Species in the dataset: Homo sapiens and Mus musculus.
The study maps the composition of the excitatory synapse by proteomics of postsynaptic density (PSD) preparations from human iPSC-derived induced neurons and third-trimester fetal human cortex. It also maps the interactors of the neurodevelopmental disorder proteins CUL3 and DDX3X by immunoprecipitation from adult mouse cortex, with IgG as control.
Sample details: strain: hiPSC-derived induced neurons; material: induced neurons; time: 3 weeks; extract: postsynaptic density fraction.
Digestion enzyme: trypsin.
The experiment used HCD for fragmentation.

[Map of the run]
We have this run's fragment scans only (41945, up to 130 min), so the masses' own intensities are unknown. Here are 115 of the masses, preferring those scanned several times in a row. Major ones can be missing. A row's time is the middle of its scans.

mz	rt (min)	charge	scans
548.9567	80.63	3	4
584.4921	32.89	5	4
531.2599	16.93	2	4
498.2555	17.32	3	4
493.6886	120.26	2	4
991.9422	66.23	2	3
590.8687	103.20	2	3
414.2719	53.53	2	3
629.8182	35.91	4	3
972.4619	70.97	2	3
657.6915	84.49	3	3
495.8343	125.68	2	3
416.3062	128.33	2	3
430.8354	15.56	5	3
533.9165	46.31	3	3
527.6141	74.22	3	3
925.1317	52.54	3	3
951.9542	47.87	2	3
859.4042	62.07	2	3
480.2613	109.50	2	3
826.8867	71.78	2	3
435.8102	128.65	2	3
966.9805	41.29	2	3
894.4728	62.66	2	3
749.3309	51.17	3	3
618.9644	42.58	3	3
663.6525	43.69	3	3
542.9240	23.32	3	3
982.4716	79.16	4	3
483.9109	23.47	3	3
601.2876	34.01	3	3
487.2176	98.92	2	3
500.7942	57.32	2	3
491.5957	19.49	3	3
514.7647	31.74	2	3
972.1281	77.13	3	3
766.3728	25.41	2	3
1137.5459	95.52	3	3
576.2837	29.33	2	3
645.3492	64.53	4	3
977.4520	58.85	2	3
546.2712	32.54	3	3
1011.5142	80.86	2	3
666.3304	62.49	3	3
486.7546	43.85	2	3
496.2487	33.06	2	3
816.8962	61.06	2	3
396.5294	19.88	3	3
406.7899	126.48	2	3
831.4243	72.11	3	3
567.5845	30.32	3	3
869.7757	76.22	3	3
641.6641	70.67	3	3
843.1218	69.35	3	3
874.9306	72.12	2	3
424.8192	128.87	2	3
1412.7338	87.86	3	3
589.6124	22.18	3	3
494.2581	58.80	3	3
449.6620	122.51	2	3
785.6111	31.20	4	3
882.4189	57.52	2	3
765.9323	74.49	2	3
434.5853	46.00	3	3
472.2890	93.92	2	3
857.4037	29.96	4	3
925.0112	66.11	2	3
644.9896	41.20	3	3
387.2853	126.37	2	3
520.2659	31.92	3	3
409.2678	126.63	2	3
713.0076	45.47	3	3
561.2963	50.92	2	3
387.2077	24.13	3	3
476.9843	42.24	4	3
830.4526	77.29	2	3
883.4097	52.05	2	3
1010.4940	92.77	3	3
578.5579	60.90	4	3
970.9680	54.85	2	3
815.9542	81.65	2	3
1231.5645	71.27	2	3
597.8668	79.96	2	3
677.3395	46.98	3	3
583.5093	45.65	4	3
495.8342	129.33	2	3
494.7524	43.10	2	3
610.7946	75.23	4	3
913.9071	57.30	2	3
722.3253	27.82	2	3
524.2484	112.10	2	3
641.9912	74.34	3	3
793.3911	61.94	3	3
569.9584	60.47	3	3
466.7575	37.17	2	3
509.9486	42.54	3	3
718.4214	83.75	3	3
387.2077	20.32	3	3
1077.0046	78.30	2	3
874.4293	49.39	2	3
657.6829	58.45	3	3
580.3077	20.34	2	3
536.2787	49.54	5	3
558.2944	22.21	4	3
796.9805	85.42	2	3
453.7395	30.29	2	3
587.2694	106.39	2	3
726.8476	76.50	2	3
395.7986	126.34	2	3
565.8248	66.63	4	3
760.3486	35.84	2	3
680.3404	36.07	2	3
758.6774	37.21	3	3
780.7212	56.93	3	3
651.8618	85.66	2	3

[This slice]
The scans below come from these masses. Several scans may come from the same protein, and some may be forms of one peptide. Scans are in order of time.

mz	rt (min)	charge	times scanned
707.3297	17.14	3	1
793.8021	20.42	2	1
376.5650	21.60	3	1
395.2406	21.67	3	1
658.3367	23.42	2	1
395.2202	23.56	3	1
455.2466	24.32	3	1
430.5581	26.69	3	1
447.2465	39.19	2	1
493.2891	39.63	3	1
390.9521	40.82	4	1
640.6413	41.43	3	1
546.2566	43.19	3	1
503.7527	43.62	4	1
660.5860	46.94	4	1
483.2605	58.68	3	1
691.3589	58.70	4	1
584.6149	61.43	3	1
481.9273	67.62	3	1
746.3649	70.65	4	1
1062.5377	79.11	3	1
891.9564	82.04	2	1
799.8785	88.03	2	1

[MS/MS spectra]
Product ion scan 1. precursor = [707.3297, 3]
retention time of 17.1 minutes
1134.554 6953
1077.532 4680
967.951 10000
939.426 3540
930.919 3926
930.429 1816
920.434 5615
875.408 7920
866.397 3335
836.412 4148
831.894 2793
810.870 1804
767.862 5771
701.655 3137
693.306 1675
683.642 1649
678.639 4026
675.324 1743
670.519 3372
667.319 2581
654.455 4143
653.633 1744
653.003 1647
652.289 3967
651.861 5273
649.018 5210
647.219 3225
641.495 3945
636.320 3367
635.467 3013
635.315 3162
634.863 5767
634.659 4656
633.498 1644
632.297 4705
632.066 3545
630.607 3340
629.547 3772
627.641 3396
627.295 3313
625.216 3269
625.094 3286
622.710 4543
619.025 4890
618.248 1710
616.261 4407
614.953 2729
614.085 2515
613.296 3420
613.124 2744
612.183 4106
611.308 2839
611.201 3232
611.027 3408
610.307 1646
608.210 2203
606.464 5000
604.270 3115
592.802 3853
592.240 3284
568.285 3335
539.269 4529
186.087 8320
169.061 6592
Peak annotations: 169.061 is b2-NH3, 186.087 is b2, 539.269 is y10 2+, 675.324 is y13 2+, 701.655 is precursor-NH3 3+, 767.862 is y15 2+, 831.894 is y16 2+, 836.412 is y7, 866.397 is y17-H2O 2+, 875.408 is y17 2+, 930.429 is y18-H2O 2+, 930.919 is y18-NH3 2+, 939.426 is y18 2+, 967.951 is y19 2+, 1077.532 is y10, 1134.554 is y11
Putative peptide: GQGQSQGQSQGPGSGDTYRPK
Certainty: 90%
Alternatives: n/a
Source protein: C-Jun-amino-terminal kinase-interacting protein 1 (MAPK8IP1, Q9UQF2)

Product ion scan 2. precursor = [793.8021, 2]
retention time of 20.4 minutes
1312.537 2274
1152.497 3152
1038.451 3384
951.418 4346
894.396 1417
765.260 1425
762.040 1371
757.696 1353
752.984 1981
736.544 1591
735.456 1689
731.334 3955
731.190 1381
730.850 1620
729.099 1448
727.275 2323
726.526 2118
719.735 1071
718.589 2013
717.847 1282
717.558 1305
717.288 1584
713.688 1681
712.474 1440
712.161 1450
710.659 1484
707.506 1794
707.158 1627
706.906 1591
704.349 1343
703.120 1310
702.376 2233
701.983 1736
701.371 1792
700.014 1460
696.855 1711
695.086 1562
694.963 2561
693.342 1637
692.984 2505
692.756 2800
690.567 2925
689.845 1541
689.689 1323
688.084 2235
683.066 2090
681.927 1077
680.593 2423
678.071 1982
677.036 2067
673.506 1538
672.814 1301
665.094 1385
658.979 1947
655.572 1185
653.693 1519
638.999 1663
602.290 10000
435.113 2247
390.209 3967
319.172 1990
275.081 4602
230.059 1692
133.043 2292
Peak annotations: 133.043 is a1, 275.081 is b2, 319.172 is y3, 390.209 is y4, 435.113 is b3, 602.290 is y6, 731.334 is y7, 894.396 is y8, 951.418 is y9, 1038.451 is y10, 1152.497 is y11, 1312.537 is y12
Putative peptide: C[Carbamidomethyl]NC[Carbamidomethyl]NSGYEPDASGR
Certainty: 99%
Alternatives: n/a
Source protein: Fibrillin-2 (FBN2, P35556)

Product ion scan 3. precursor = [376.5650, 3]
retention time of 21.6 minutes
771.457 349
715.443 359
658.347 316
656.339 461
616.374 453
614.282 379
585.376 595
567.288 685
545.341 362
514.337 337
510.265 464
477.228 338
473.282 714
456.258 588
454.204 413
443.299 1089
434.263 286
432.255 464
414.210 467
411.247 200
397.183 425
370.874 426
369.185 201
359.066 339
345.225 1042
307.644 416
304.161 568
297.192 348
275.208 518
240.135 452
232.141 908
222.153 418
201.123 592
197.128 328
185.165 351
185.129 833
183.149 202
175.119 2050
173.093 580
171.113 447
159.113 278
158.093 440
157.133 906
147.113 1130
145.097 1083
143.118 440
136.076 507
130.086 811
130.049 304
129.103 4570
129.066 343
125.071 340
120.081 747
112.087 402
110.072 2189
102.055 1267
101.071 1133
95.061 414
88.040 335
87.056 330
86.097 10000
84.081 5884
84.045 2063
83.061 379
Peak annotations: 84.081 is Imm-K-NH3, 86.097 is Imm-L/I, 129.103 is y1-H2O, 130.086 is y1-NH3, 145.097 is a2, 147.113 is y1, 173.093 is b2, 222.153 is y4 2+, 240.135 is internal AAP, 275.208 is y2, 297.192 is internal PAK, 443.299 is y4, 514.337 is y5, 585.376 is y6
Putative peptide: TALASVAAPAKK
Certainty: 99%
Alternatives: n/a
Source protein: Formin-2 (FMN2, Q9NZ56)
Likely co-fragmented peptide: KAVLVALKER (3+), giving 175.119 is y1, 304.161 is y2, 432.255 is y3, 545.341 is y4, 616.374 is y5, 715.443 is y6

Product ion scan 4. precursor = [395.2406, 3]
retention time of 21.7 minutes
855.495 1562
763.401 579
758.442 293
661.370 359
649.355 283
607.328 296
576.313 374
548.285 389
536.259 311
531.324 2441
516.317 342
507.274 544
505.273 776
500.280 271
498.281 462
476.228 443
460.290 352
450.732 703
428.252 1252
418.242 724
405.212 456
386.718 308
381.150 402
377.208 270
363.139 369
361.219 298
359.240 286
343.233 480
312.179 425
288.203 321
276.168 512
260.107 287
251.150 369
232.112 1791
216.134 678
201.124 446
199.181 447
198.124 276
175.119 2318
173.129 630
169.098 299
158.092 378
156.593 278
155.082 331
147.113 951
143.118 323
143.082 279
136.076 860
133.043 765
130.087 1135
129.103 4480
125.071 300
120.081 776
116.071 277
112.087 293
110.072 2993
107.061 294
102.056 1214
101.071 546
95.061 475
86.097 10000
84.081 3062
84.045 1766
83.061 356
Peak annotations: 84.081 is Imm-K-NH3, 86.097 is Imm-L/I, 129.103 is y1-H2O, 130.087 is y1-NH3, 147.113 is y1, 173.129 is a2, 201.124 is b2, 343.233 is y3, 428.252 is y9 2+, 758.442 is y8, 855.495 is y9
Putative peptide: ISKPGAVSTPVK
Certainty: 99%
Alternatives: n/a
Source protein: Tight junction protein 1 (TJP1, Q07157)
Likely co-fragmented peptide: ENHILASGSVR (3+), giving 175.119 is y1, 361.219 is y3, 381.150 is b3, 418.242 is y4, 505.273 is y5, 576.313 is y6

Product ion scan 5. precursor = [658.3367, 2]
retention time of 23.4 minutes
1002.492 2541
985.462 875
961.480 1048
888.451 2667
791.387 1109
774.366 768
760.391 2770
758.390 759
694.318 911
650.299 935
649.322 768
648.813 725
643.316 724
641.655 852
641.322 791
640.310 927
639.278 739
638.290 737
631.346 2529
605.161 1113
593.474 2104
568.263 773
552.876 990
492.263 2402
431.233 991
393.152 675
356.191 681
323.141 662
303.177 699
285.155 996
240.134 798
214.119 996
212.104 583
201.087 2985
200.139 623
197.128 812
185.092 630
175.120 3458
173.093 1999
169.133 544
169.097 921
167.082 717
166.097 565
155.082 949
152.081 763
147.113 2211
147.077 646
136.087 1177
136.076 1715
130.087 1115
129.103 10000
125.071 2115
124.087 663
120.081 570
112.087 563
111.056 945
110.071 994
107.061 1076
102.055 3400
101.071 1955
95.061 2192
Peak annotations: 101.071 is Imm-Q, 102.055 is a1, 112.087 is Imm-R-NH3, 173.093 is a2, 175.120 is y1, 201.087 is b2, 303.177 is y2, 356.191 is internal INQ, 431.233 is y3, 631.346 is y5, 649.322 is precursor-H2O 2+, 760.391 is y6, 888.451 is y7, 985.462 is y8-NH3, 1002.492 is y8
Putative peptide: EAINQETVQQR
Certainty: 99%
Alternatives: n/a
Source protein: Microtubule-associated protein 2 (MAP2, P11137)

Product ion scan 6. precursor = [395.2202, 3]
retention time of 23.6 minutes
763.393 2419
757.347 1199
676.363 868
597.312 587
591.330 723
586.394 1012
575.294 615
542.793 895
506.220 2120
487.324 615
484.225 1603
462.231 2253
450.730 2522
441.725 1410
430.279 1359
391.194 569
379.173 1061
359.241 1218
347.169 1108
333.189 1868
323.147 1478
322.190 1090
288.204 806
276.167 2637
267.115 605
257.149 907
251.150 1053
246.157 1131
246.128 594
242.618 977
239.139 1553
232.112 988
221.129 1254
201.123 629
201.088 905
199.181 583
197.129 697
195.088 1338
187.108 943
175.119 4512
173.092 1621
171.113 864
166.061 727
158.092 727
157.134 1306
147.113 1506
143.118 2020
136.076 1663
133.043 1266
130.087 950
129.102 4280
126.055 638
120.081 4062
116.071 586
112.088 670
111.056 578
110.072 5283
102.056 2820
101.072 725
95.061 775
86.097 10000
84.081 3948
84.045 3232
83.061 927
Peak annotations: 84.045 is Imm-E-H2O, 86.097 is Imm-L/I, 102.056 is Imm-E, 110.072 is Imm-H, 112.088 is Imm-R-NH3, 143.118 is a2, 158.092 is y1-NH3, 171.113 is b2, 175.119 is y1, 246.157 is y2, 322.190 is internal AIH, 333.189 is y3, 441.725 is y8-H2O 2+, 450.730 is y8 2+, 462.231 is y4, 542.793 is y10 2+, 591.330 is b6-H2O, 676.363 is y6, 763.393 is y7
Putative peptide: VAIHSTLESAR
Certainty: 99%
Alternatives: n/a
Source protein: Teneurin-1 (TENM1, Q9UKZ4)
Likely co-fragmented peptide: GHQFSC[Carbamidomethyl]VC[Carbamidomethyl]LHGDR (4+), giving 195.088 is b2, 323.147 is b3, 347.169 is y3, 484.225 is y4, 597.312 is y5, 757.347 is y6

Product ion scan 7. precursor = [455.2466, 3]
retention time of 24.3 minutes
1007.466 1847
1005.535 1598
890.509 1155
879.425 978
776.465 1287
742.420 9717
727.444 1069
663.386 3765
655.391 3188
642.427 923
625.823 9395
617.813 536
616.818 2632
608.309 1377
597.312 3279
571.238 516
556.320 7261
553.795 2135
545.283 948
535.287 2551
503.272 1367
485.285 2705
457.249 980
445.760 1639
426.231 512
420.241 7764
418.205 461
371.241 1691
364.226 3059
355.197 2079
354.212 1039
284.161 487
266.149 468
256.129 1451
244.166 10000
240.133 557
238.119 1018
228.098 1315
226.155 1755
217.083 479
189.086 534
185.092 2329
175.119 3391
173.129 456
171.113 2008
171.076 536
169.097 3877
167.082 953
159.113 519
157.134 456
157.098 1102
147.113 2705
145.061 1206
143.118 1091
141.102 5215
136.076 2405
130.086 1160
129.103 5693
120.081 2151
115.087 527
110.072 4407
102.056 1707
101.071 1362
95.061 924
Peak annotations: 101.071 is Imm-Q, 129.103 is y1-H2O, 130.086 is y1-NH3, 136.076 is Imm-Y, 143.118 is a2, 147.113 is y1, 171.113 is b2, 226.155 is y2-H2O, 240.133 is b3-H2O, 244.166 is y2, 354.212 is y3-H2O, 355.197 is y3-NH3, 445.760 is y7 2+, 503.272 is y8 2+, 535.287 is y4, 545.283 is y9-NH3 2+, 553.795 is y9 2+, 571.238 is b6-NH3, 597.312 is y10 2+, 616.818 is y11-H2O 2+, 625.823 is y11 2+, 663.386 is y5, 776.465 is y6, 890.509 is y7, 1005.535 is y8
Putative peptide: IGSTDNIKYQPK
Certainty: 99%
Alternatives: n/a
Source protein: Microtubule-associated protein 2 (MAP2, P11137)

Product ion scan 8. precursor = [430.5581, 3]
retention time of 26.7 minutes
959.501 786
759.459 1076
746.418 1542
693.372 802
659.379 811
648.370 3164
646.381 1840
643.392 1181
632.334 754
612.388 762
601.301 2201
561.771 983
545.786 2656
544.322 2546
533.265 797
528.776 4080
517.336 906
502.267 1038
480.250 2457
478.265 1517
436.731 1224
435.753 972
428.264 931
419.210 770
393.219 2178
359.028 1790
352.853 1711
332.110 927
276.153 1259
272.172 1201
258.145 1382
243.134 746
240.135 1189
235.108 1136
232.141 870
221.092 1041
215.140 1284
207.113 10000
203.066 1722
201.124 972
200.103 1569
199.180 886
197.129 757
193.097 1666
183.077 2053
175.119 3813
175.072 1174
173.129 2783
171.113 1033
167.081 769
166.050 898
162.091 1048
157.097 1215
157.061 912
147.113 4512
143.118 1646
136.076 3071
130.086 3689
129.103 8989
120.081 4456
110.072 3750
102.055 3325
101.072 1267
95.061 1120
Peak annotations: 101.072 is Imm-Q, 102.055 is Imm-E, 129.103 is y1-H2O, 130.086 is y1-NH3, 147.113 is y1, 183.077 is b2-NH3, 200.103 is b2, 258.145 is y2-H2O, 276.153 is y2, 332.110 is internal SDE, 435.753 is y7-H2O 2+, 502.267 is y8 2+, 517.336 is y4, 545.786 is y9 2+, 601.301 is y10-NH3 2+, 646.381 is y5, 759.459 is y6
Putative peptide: AQSDELEKIEK
Certainty: 99%
Alternatives: n/a
Source protein: Formin-2 (FMN2, Q9NZ56)

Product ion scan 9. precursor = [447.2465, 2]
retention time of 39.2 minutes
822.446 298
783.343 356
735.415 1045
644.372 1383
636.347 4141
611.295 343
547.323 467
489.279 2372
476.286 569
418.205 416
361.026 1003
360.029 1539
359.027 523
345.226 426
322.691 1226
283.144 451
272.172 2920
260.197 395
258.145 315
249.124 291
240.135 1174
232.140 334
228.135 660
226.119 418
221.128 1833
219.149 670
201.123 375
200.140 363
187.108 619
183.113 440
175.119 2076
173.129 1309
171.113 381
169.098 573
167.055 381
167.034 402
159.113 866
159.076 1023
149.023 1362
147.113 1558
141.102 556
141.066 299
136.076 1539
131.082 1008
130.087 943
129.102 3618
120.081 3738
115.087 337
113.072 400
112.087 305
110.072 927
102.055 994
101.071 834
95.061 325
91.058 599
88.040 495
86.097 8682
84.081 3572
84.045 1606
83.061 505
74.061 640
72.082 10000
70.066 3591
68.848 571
Peak annotations: 72.082 is Imm-V, 86.097 is Imm-L/I, 112.087 is Imm-R-NH3, 120.081 is Imm-F, 131.082 is a2, 141.066 is b2-H2O, 159.076 is b2, 159.113 is internal SV-CO, 169.098 is internal SV-H2O, 175.119 is y1, 187.108 is internal SV, 200.140 is internal NL-CO, 228.135 is internal NL, 240.135 is b3-H2O, 258.145 is b3, 489.279 is y4, 636.347 is y5, 735.415 is y6, 822.446 is y7
Putative peptide: ASVFSNLR
Certainty: 99%
Alternatives: n/a
Source protein: Formin-2 (FMN2, Q9NZ56)

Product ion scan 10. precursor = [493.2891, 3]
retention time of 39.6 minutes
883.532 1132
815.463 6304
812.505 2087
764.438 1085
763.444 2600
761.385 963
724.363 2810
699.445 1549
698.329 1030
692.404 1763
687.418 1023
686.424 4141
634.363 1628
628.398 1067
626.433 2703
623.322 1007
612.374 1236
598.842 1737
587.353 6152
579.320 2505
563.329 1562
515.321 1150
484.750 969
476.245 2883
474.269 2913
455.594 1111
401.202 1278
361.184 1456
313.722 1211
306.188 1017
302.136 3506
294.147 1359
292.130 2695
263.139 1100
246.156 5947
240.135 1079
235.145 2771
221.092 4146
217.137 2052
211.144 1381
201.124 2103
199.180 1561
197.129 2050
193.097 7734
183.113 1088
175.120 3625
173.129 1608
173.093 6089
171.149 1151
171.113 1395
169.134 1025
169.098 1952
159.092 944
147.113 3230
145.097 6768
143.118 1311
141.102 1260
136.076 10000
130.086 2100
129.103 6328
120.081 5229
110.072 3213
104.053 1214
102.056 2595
Peak annotations: 102.056 is Imm-E, 175.120 is y1, 211.144 is b2, 313.722 is y5 2+, 455.594 is y15 3+, 563.329 is y12 2+, 598.842 is y13 2+, 626.433 is y5, 634.363 is y14 2+, 812.505 is y7, 883.532 is y8
Putative peptide: LPAAGGGAAGEPLKLR
Certainty: 90%
Alternatives: n/a
Source protein: E3 ubiquitin-protein ligase TRIM71 (TRIM71, Q2Q1W2)
Likely co-fragmented peptide: TAEVLLDAR (2+), giving 173.093 is b2, 246.156 is y2, 302.136 is b3, 361.184 is y3, 401.202 is b4, 474.269 is y4, 587.353 is y5, 686.424 is y6, 815.463 is y7

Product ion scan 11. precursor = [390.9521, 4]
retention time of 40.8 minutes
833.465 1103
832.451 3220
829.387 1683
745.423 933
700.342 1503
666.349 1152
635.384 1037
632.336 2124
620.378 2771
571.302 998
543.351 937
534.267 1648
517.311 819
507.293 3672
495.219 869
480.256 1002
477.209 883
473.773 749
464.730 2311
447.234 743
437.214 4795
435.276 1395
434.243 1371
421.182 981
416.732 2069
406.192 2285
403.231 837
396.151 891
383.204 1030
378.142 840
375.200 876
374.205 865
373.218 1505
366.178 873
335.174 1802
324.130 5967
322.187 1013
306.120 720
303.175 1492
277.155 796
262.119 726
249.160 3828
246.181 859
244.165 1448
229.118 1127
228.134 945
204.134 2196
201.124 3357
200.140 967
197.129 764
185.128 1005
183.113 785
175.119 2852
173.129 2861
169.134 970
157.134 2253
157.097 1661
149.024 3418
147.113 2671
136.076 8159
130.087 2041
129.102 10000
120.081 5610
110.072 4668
Peak annotations: 110.072 is Imm-H, 129.102 is y1-H2O, 130.087 is y1-NH3, 147.113 is y1, 204.134 is y2, 306.120 is b3-H2O, 322.187 is internal AHI, 324.130 is b3, 335.174 is y3, 366.178 is internal EHV, 378.142 is internal EEH-H2O, 396.151 is internal EEH, 406.192 is y7-H2O 2+, 434.243 is y4, 437.214 is b4, 464.730 is y8 2+, 495.219 is internal VEEH, 534.267 is b5, 571.302 is y5, 700.342 is y6, 829.387 is y7
Putative peptide: DAHIPVVEEHVMGK
Certainty: 99%
Alternatives: n/a
Source protein: Microtubule-associated protein 2 (MAP2, P11137)

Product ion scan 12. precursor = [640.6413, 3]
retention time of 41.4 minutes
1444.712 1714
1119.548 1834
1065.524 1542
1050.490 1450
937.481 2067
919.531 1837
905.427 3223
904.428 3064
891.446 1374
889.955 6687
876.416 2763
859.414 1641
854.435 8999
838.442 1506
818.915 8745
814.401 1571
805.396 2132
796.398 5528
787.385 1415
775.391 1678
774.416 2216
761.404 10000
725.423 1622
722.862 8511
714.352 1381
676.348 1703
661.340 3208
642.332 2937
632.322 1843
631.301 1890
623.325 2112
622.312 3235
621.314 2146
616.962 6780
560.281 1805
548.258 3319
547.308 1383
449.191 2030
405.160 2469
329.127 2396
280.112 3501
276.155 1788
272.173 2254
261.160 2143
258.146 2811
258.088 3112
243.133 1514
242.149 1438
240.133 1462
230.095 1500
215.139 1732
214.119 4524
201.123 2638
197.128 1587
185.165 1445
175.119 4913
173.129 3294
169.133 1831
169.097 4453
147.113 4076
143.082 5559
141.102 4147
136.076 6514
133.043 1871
Peak annotations: 133.043 is Imm-C(cam), 141.102 is a2, 147.113 is y1, 169.097 is b2, 258.146 is y2-H2O, 276.155 is y2, 329.127 is b3, 405.160 is internal PC[Carbamidomethyl]F, 560.281 is y9 2+, 616.962 is y15 3+, 714.352 is y12-NH3 2+, 722.862 is y12 2+, 775.391 is y6, 787.385 is y13-H2O 2+, 796.398 is y13 2+, 876.416 is y14 2+, 904.428 is y7, 905.427 is y7 isotope, 1119.548 is y9, 1444.712 is y12
Putative peptide: APC[Carbamidomethyl]FPVESKEEEQIEK
Certainty: 99%
Alternatives: n/a
Source protein: Microtubule-associated protein 2 (MAP2, P11137)

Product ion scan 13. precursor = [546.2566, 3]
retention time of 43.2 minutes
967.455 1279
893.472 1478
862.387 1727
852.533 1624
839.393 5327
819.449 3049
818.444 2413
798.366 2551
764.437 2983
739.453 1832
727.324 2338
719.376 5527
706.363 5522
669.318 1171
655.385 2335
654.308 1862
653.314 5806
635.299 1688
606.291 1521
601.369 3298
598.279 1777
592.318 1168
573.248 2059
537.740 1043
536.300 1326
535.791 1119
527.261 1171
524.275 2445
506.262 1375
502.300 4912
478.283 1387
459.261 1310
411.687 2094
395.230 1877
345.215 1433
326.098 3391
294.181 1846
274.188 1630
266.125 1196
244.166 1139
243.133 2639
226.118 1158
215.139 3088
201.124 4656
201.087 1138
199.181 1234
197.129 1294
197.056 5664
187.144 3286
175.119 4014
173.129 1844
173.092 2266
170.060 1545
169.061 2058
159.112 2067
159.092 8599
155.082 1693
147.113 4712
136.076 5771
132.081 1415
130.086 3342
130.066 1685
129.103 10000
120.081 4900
Peak annotations: 120.081 is Imm-F, 129.103 is y1-H2O, 130.086 is y1-NH3, 147.113 is y1, 159.092 is Imm-W, 173.092 is a2, 201.087 is b2, 226.118 is internal PGA, 294.181 is y2, 395.230 is y3, 411.687 is y6-NH3 2+, 506.262 is y4-H2O, 524.275 is y4, 573.248 is b5, 635.299 is y5-H2O, 653.314 is y5, 727.324 is b7, 798.366 is b8, 839.393 is y6, 967.455 is y8
Putative peptide: AEKDEPGAWEETFK
Certainty: 99%
Alternatives: n/a
Source protein: Neutral alpha-glucosidase AB (GANAB, Q14697)
Likely co-fragmented peptide: HQLVGGNLVIM[Oxidation]NPTK (3+), giving 266.125 is b2, 345.215 is y3, 592.318 is b6, 606.291 is y5, 706.363 is b7, 719.376 is y6, 818.444 is y7, 819.449 is b8

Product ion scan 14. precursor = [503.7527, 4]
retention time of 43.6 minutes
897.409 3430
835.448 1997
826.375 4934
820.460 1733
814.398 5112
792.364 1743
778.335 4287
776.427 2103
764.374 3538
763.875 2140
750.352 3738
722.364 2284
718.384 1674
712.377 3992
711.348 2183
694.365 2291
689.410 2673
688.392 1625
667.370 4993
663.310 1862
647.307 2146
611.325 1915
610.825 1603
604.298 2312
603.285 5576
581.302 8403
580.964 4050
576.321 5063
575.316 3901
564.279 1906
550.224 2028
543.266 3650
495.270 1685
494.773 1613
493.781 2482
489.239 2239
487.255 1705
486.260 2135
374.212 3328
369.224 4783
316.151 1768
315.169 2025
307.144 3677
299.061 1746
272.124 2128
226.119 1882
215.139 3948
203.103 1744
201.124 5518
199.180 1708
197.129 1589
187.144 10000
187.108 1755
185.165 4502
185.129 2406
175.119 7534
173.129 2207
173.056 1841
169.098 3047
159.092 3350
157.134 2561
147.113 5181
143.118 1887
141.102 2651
Peak annotations: 147.113 is y1, 173.056 is b2, 272.124 is b3, 307.144 is y2, 486.260 is b5, 543.266 is y13 3+, 550.224 is y4, 580.964 is y14 3+, 581.302 is y14 3+ isotope, 663.310 is y5, 763.875 is y12 2+, 764.374 is y12 2+ isotope, 778.335 is y6, 814.398 is y13 2+
Putative peptide: GDVLTGRPFYKDINEC[Carbamidomethyl]K
Certainty: 99%
Alternatives: n/a
Source protein: Fibrillin-2 (FBN2, P35556)

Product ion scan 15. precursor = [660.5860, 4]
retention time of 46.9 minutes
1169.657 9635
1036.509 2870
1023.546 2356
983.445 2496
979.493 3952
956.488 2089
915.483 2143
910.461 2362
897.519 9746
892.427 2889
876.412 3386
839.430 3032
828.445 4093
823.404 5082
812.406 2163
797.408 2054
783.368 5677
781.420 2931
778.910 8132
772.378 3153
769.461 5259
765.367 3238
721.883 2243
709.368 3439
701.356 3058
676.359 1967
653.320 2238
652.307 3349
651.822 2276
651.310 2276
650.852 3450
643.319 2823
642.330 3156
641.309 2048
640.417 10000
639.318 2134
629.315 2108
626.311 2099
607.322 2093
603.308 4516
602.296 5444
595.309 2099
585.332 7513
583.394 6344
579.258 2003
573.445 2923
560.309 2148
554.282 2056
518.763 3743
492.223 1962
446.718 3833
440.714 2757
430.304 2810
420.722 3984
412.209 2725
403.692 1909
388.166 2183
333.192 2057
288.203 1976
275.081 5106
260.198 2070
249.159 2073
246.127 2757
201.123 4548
Peak annotations: 260.198 is y2, 388.166 is internal NC[Carbamidomethyl]L, 403.692 is b8-NH3 2+, 412.209 is b8 2+, 430.304 is y4, 492.223 is b9 2+, 585.332 is y11 2+, 709.368 is b7, 721.883 is y13 2+, 778.910 is y14 2+, 823.404 is b8, 828.445 is y15 2+, 876.412 is b16 2+, 956.488 is y17-H2O 2+, 983.445 is b9, 1169.657 is y11
Putative peptide: AVSHSLNNC[Carbamidomethyl]VNC[Carbamidomethyl]LPGQKDVDVALK with an M+1 precursor
Certainty: 90%
Alternatives: n/a
Source protein: Talin-2 (TLN2, Q9Y4G6)

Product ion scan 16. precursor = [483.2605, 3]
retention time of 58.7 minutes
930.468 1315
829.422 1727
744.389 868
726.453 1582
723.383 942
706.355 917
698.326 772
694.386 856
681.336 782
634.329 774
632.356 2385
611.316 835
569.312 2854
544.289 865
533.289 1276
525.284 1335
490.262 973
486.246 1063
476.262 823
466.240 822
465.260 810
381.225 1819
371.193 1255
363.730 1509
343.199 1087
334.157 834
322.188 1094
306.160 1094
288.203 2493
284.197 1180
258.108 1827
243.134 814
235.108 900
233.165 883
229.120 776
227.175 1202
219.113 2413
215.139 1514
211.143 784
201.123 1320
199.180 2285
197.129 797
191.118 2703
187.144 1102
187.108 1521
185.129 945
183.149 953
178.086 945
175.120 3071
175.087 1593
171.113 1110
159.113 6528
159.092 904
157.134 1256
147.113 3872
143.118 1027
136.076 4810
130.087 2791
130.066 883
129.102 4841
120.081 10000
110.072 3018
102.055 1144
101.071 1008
Peak annotations: no ion series assigned
Putative peptide: unassigned

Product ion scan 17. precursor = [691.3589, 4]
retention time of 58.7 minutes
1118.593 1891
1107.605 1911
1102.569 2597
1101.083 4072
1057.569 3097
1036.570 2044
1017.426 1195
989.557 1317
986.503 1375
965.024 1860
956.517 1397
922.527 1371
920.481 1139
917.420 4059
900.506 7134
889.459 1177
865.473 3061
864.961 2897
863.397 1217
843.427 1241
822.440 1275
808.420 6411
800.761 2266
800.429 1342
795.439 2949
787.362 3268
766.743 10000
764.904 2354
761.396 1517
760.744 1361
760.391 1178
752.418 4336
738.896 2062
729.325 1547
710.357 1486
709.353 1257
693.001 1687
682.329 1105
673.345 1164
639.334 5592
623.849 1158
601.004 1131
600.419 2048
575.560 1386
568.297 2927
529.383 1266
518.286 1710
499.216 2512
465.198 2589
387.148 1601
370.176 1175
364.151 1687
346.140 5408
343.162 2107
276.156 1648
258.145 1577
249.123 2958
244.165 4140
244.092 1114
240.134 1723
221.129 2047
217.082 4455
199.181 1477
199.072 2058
Peak annotations: 199.072 is b2-H2O, 217.082 is b2, 258.145 is y2-H2O, 276.156 is y2, 343.162 is internal TPSG, 346.140 is b3-H2O, 364.151 is b3, 370.176 is internal PSGQ, 465.198 is b4, 499.216 is internal PSGQE, 518.286 is y4, 623.849 is y10 2+, 738.896 is y12 2+, 766.743 is y20 3+, 795.439 is y13 2+, 800.429 is y21 3+, 800.761 is y21 3+ isotope, 900.506 is y15 2+, 956.517 is y16-NH3 2+, 965.024 is y16 2+, 989.557 is y8, 1057.569 is y18 2+, 1101.083 is y19 2+, 1118.593 is y9
Putative peptide: DTFTPSGQEPILTEKETELKLEEK
Certainty: 99%
Alternatives: n/a
Source protein: Microtubule-associated protein 2 (MAP2, P11137)

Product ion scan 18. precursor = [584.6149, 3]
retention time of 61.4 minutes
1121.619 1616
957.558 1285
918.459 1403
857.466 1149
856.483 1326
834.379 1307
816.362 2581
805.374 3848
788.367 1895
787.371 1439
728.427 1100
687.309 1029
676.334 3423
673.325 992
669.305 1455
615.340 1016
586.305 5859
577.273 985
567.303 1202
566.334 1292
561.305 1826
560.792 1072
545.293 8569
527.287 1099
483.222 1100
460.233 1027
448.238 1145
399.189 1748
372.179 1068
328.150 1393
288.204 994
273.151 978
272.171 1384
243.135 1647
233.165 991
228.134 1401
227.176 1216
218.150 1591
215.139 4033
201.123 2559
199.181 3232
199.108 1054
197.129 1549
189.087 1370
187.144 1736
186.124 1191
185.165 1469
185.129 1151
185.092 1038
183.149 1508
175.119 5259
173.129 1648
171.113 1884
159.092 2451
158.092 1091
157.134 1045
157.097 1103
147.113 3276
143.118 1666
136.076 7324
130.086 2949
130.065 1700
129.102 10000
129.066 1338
Peak annotations: 129.102 is y1-H2O, 130.086 is y1-NH3, 147.113 is y1, 159.092 is Imm-W, 185.092 is b3-NH3 2+, 201.123 is y2-NH3, 218.150 is y2, 273.151 is y5 2+, 328.150 is internal PTE, 399.189 is internal PTEA, 448.238 is y4, 483.222 is b4-H2O, 527.287 is y5-H2O, 545.293 is y5, 577.273 is internal KDWF, 669.305 is b5-H2O, 676.334 is y6, 687.309 is b5, 787.371 is y7-H2O, 805.374 is y7, 816.362 is b6-H2O, 834.379 is b6, 918.459 is y8
Putative peptide: EQKDWFIEMPTEAK
Certainty: 99%
Alternatives: n/a
Source protein: Microtubule-associated protein 2 (MAP2, P11137)

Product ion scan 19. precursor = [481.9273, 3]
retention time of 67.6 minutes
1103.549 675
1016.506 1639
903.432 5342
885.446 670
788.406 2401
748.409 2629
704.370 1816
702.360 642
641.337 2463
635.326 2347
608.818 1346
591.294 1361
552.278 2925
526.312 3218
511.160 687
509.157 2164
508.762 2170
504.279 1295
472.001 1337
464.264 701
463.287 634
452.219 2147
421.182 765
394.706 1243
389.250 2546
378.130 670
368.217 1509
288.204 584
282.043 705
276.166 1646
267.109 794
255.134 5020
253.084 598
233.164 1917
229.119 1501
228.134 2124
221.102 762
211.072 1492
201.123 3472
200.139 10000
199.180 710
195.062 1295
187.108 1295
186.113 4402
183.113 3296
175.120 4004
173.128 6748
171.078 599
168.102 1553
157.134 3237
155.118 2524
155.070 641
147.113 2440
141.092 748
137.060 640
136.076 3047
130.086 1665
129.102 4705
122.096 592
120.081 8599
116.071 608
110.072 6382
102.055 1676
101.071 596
Peak annotations: 110.072 is Imm-H, 120.081 is Imm-F, 173.128 is internal LS-CO, 175.120 is y1, 183.113 is internal LS-H2O, 200.139 is a2, 201.123 is internal LS, 228.134 is b2, 229.119 is internal ID, 276.166 is y2, 378.130 is internal DFD, 389.250 is y3, 394.706 is y6 2+, 452.219 is y7 2+, 508.762 is y8 2+, 526.312 is y4, 552.278 is y9 2+, 608.818 is y10 2+, 635.326 is b11 2+, 641.337 is y5, 788.406 is y6, 903.432 is y7, 1016.506 is y8, 1103.549 is y9
Putative peptide: NLLSIDFDHITR
Certainty: 99%
Alternatives: n/a
Source protein: Teneurin-1 (TENM1, Q9UKZ4)

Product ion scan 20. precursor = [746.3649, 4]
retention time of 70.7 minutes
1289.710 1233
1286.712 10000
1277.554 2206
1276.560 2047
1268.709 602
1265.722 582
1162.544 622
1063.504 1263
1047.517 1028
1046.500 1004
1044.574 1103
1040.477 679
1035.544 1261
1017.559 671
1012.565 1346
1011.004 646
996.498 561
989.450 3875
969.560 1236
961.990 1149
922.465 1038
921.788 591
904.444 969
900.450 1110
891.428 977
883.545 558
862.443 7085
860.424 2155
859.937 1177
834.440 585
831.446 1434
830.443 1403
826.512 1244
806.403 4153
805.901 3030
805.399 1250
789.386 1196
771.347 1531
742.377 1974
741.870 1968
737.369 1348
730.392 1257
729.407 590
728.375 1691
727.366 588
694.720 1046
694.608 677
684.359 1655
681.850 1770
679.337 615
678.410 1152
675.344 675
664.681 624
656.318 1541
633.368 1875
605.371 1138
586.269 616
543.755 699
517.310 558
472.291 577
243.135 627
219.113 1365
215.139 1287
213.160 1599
Peak annotations: 219.113 is b2, 543.755 is b9 2+, 921.788 is y23 3+, 989.450 is b8, 1017.559 is y9
Putative peptide: FADTRPWDPLN[Deamidated]DM[Oxidation]IQFEKDGVIQTK with an M+1 precursor
Certainty: 30%
Alternatives: FADTRPWDPLNDM[Oxidation]IQFEKDGVIQTK with an M+2 precursor (20%); FADTRPWDPLNDM[Oxidation]IQ[Deamidated]FEKDGVIQTK with an M+1 precursor (5%); none of these (45%)
The 1 Da shift has two readings: isotope or deamidation.
Source protein: Oxysterol-binding protein-related protein 8 (OSBPL8, Q9BZF1), if the peptide is right

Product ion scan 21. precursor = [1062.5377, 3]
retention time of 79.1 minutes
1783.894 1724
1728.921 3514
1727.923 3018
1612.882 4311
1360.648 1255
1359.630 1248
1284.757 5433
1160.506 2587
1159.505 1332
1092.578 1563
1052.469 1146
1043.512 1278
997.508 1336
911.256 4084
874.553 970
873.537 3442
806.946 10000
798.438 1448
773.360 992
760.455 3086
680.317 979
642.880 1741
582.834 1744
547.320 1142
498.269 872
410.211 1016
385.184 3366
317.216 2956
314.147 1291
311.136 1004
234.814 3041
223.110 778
Peak annotations: 314.147 is b3, 317.216 is y3, 385.184 is b4, 498.269 is b5, 642.880 is y13 2+, 760.455 is y8, 773.360 is b7, 798.438 is y17-NH3 2+, 806.946 is y17 2+, 873.537 is y9, 1284.757 is y13, 1359.630 is b12, 1612.882 is y17, 1727.923 is y18, 1728.921 is y18 isotope
Putative peptide: ANQAIQM[Oxidation]AC[Carbamidomethyl]QNLVDPGSSPSQVLSAATIVAK
Certainty: 90%
Alternatives: n/a
Source protein: Talin-2 (TLN2, Q9Y4G6)

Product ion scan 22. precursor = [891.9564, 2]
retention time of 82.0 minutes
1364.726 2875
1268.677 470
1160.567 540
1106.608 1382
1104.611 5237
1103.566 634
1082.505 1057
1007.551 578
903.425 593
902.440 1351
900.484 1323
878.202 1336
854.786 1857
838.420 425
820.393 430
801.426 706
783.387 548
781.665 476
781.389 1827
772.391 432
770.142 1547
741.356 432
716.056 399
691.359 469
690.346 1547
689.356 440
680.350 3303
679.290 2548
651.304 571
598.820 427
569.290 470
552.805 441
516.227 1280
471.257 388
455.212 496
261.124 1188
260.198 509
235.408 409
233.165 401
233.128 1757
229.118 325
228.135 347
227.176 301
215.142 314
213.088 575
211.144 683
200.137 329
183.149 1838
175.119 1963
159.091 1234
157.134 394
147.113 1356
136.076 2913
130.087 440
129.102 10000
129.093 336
Peak annotations: 129.102 is y1-H2O, 130.087 is y1-NH3, 136.076 is Imm-Y, 147.113 is y1, 260.198 is y2, 471.257 is internal PYPL, 516.227 is b4, 552.805 is y9 2+, 679.290 is b5, 680.350 is y5, 781.389 is y6, 1007.551 is y8, 1103.566 is b9, 1104.611 is y9, 1364.726 is y11
Putative peptide: C[Pyro-carbamidomethyl]FKPYPLITPC[Carbamidomethyl]YIK
Certainty: 70%
Alternatives: none of these (30%)
Source protein: Formin-2 (FMN2, Q9NZ56), if the peptide is right

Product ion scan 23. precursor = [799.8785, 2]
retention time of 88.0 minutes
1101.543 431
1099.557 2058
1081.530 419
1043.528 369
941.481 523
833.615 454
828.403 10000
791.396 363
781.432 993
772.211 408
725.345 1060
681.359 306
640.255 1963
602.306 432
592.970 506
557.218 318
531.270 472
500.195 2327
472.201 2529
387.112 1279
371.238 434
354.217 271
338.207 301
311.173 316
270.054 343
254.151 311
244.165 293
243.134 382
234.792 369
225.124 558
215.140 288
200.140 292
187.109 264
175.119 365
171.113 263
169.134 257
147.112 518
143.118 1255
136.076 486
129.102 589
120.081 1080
Peak annotations: 143.118 is internal GI-CO, 171.113 is internal GI, 175.119 is y1, 215.140 is internal TI, 354.217 is y3-NH3, 371.238 is y3, 387.112 is b3, 472.201 is a4, 500.195 is b4, 531.270 is y4, 557.218 is b5, 602.306 is y5, 640.255 is b6-H2O, 828.403 is y7, 941.481 is y8, 1099.557 is y10
Putative peptide: C[Pyro-carbamidomethyl]WGIGTIPEAC[Carbamidomethyl]PVR
Certainty: 70%
Alternatives: none of these (30%)
Source protein: Fibrillin-2 (FBN2, P35556), if the peptide is right

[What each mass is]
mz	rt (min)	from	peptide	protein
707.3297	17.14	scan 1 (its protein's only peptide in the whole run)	GQGQSQGQSQGPGSGDTYRPK	MAPK8IP1 (rests on one peptide)
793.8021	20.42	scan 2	C[Carbamidomethyl]NC[Carbamidomethyl]NSGYEPDASGR	FBN2
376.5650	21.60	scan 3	TALASVAAPAKK	FMN2
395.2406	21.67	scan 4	ISKPGAVSTPVK	TJP1
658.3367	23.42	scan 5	EAINQETVQQR	MAP2
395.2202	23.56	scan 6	VAIHSTLESAR	TENM1
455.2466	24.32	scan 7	IGSTDNIKYQPK	MAP2
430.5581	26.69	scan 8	AQSDELEKIEK	FMN2
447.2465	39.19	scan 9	ASVFSNLR	FMN2
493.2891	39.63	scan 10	LPAAGGGAAGEPLKLR	TRIM71
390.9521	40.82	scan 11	DAHIPVVEEHVMGK	MAP2
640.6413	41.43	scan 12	APC[Carbamidomethyl]FPVESKEEEQIEK	MAP2
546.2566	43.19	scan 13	AEKDEPGAWEETFK	GANAB
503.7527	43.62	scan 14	GDVLTGRPFYKDINEC[Carbamidomethyl]K	FBN2
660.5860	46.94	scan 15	AVSHSLNNC[Carbamidomethyl]VNC[Carbamidomethyl]LPGQKDVDVALK with an M+1 precursor	TLN2
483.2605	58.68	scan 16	no label	-
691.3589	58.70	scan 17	DTFTPSGQEPILTEKETELKLEEK	MAP2
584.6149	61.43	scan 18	EQKDWFIEMPTEAK	MAP2
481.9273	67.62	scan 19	NLLSIDFDHITR	TENM1
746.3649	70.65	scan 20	FADTRPWDPLN[Deamidated]DM[Oxidation]IQFEKDGVIQTK with an M+1 precursor (only a guess)	OSBPL8, if the peptide is right
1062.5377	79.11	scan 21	ANQAIQM[Oxidation]AC[Carbamidomethyl]QNLVDPGSSPSQVLSAATIVAK	TLN2
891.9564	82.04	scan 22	C[Pyro-carbamidomethyl]FKPYPLITPC[Carbamidomethyl]YIK (uncertain)	FMN2, if the peptide is right
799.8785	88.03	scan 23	C[Pyro-carbamidomethyl]WGIGTIPEAC[Carbamidomethyl]PVR (uncertain)	FBN2, if the peptide is right

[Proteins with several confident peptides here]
- Scans 2 and 14: 2 peptides of Fibrillin-2 (FBN2, P35556). These scans cover residues 793-806 and 1062-1078 of its 2912 residues. Scan 23 may belong here too.
- Scans 3, 8 and 9: 3 peptides of Formin-2 (FMN2, Q9NZ56). These scans cover residues 72-79, 457-468 and 1407-1417 of its 1722 residues. Scan 22 may belong here too.
- Scans 5, 7, 11, 12, 17 and 18: 6 peptides of Microtubule-associated protein 2 (MAP2, P11137). These scans cover residues 261-274, 393-406, 413-447, 756-771 and 1677-1688 of its 1827 residues.
- Scans 6 and 19: 2 peptides of Teneurin-1 (TENM1, Q9UKZ4). These scans cover residues 1419-1429 and 1795-1806 of its 2725 residues.
- Scans 15 and 21: 2 peptides of Talin-2 (TLN2, Q9Y4G6). These scans cover residues 1193-1216 and 1472-1502 of its 2542 residues.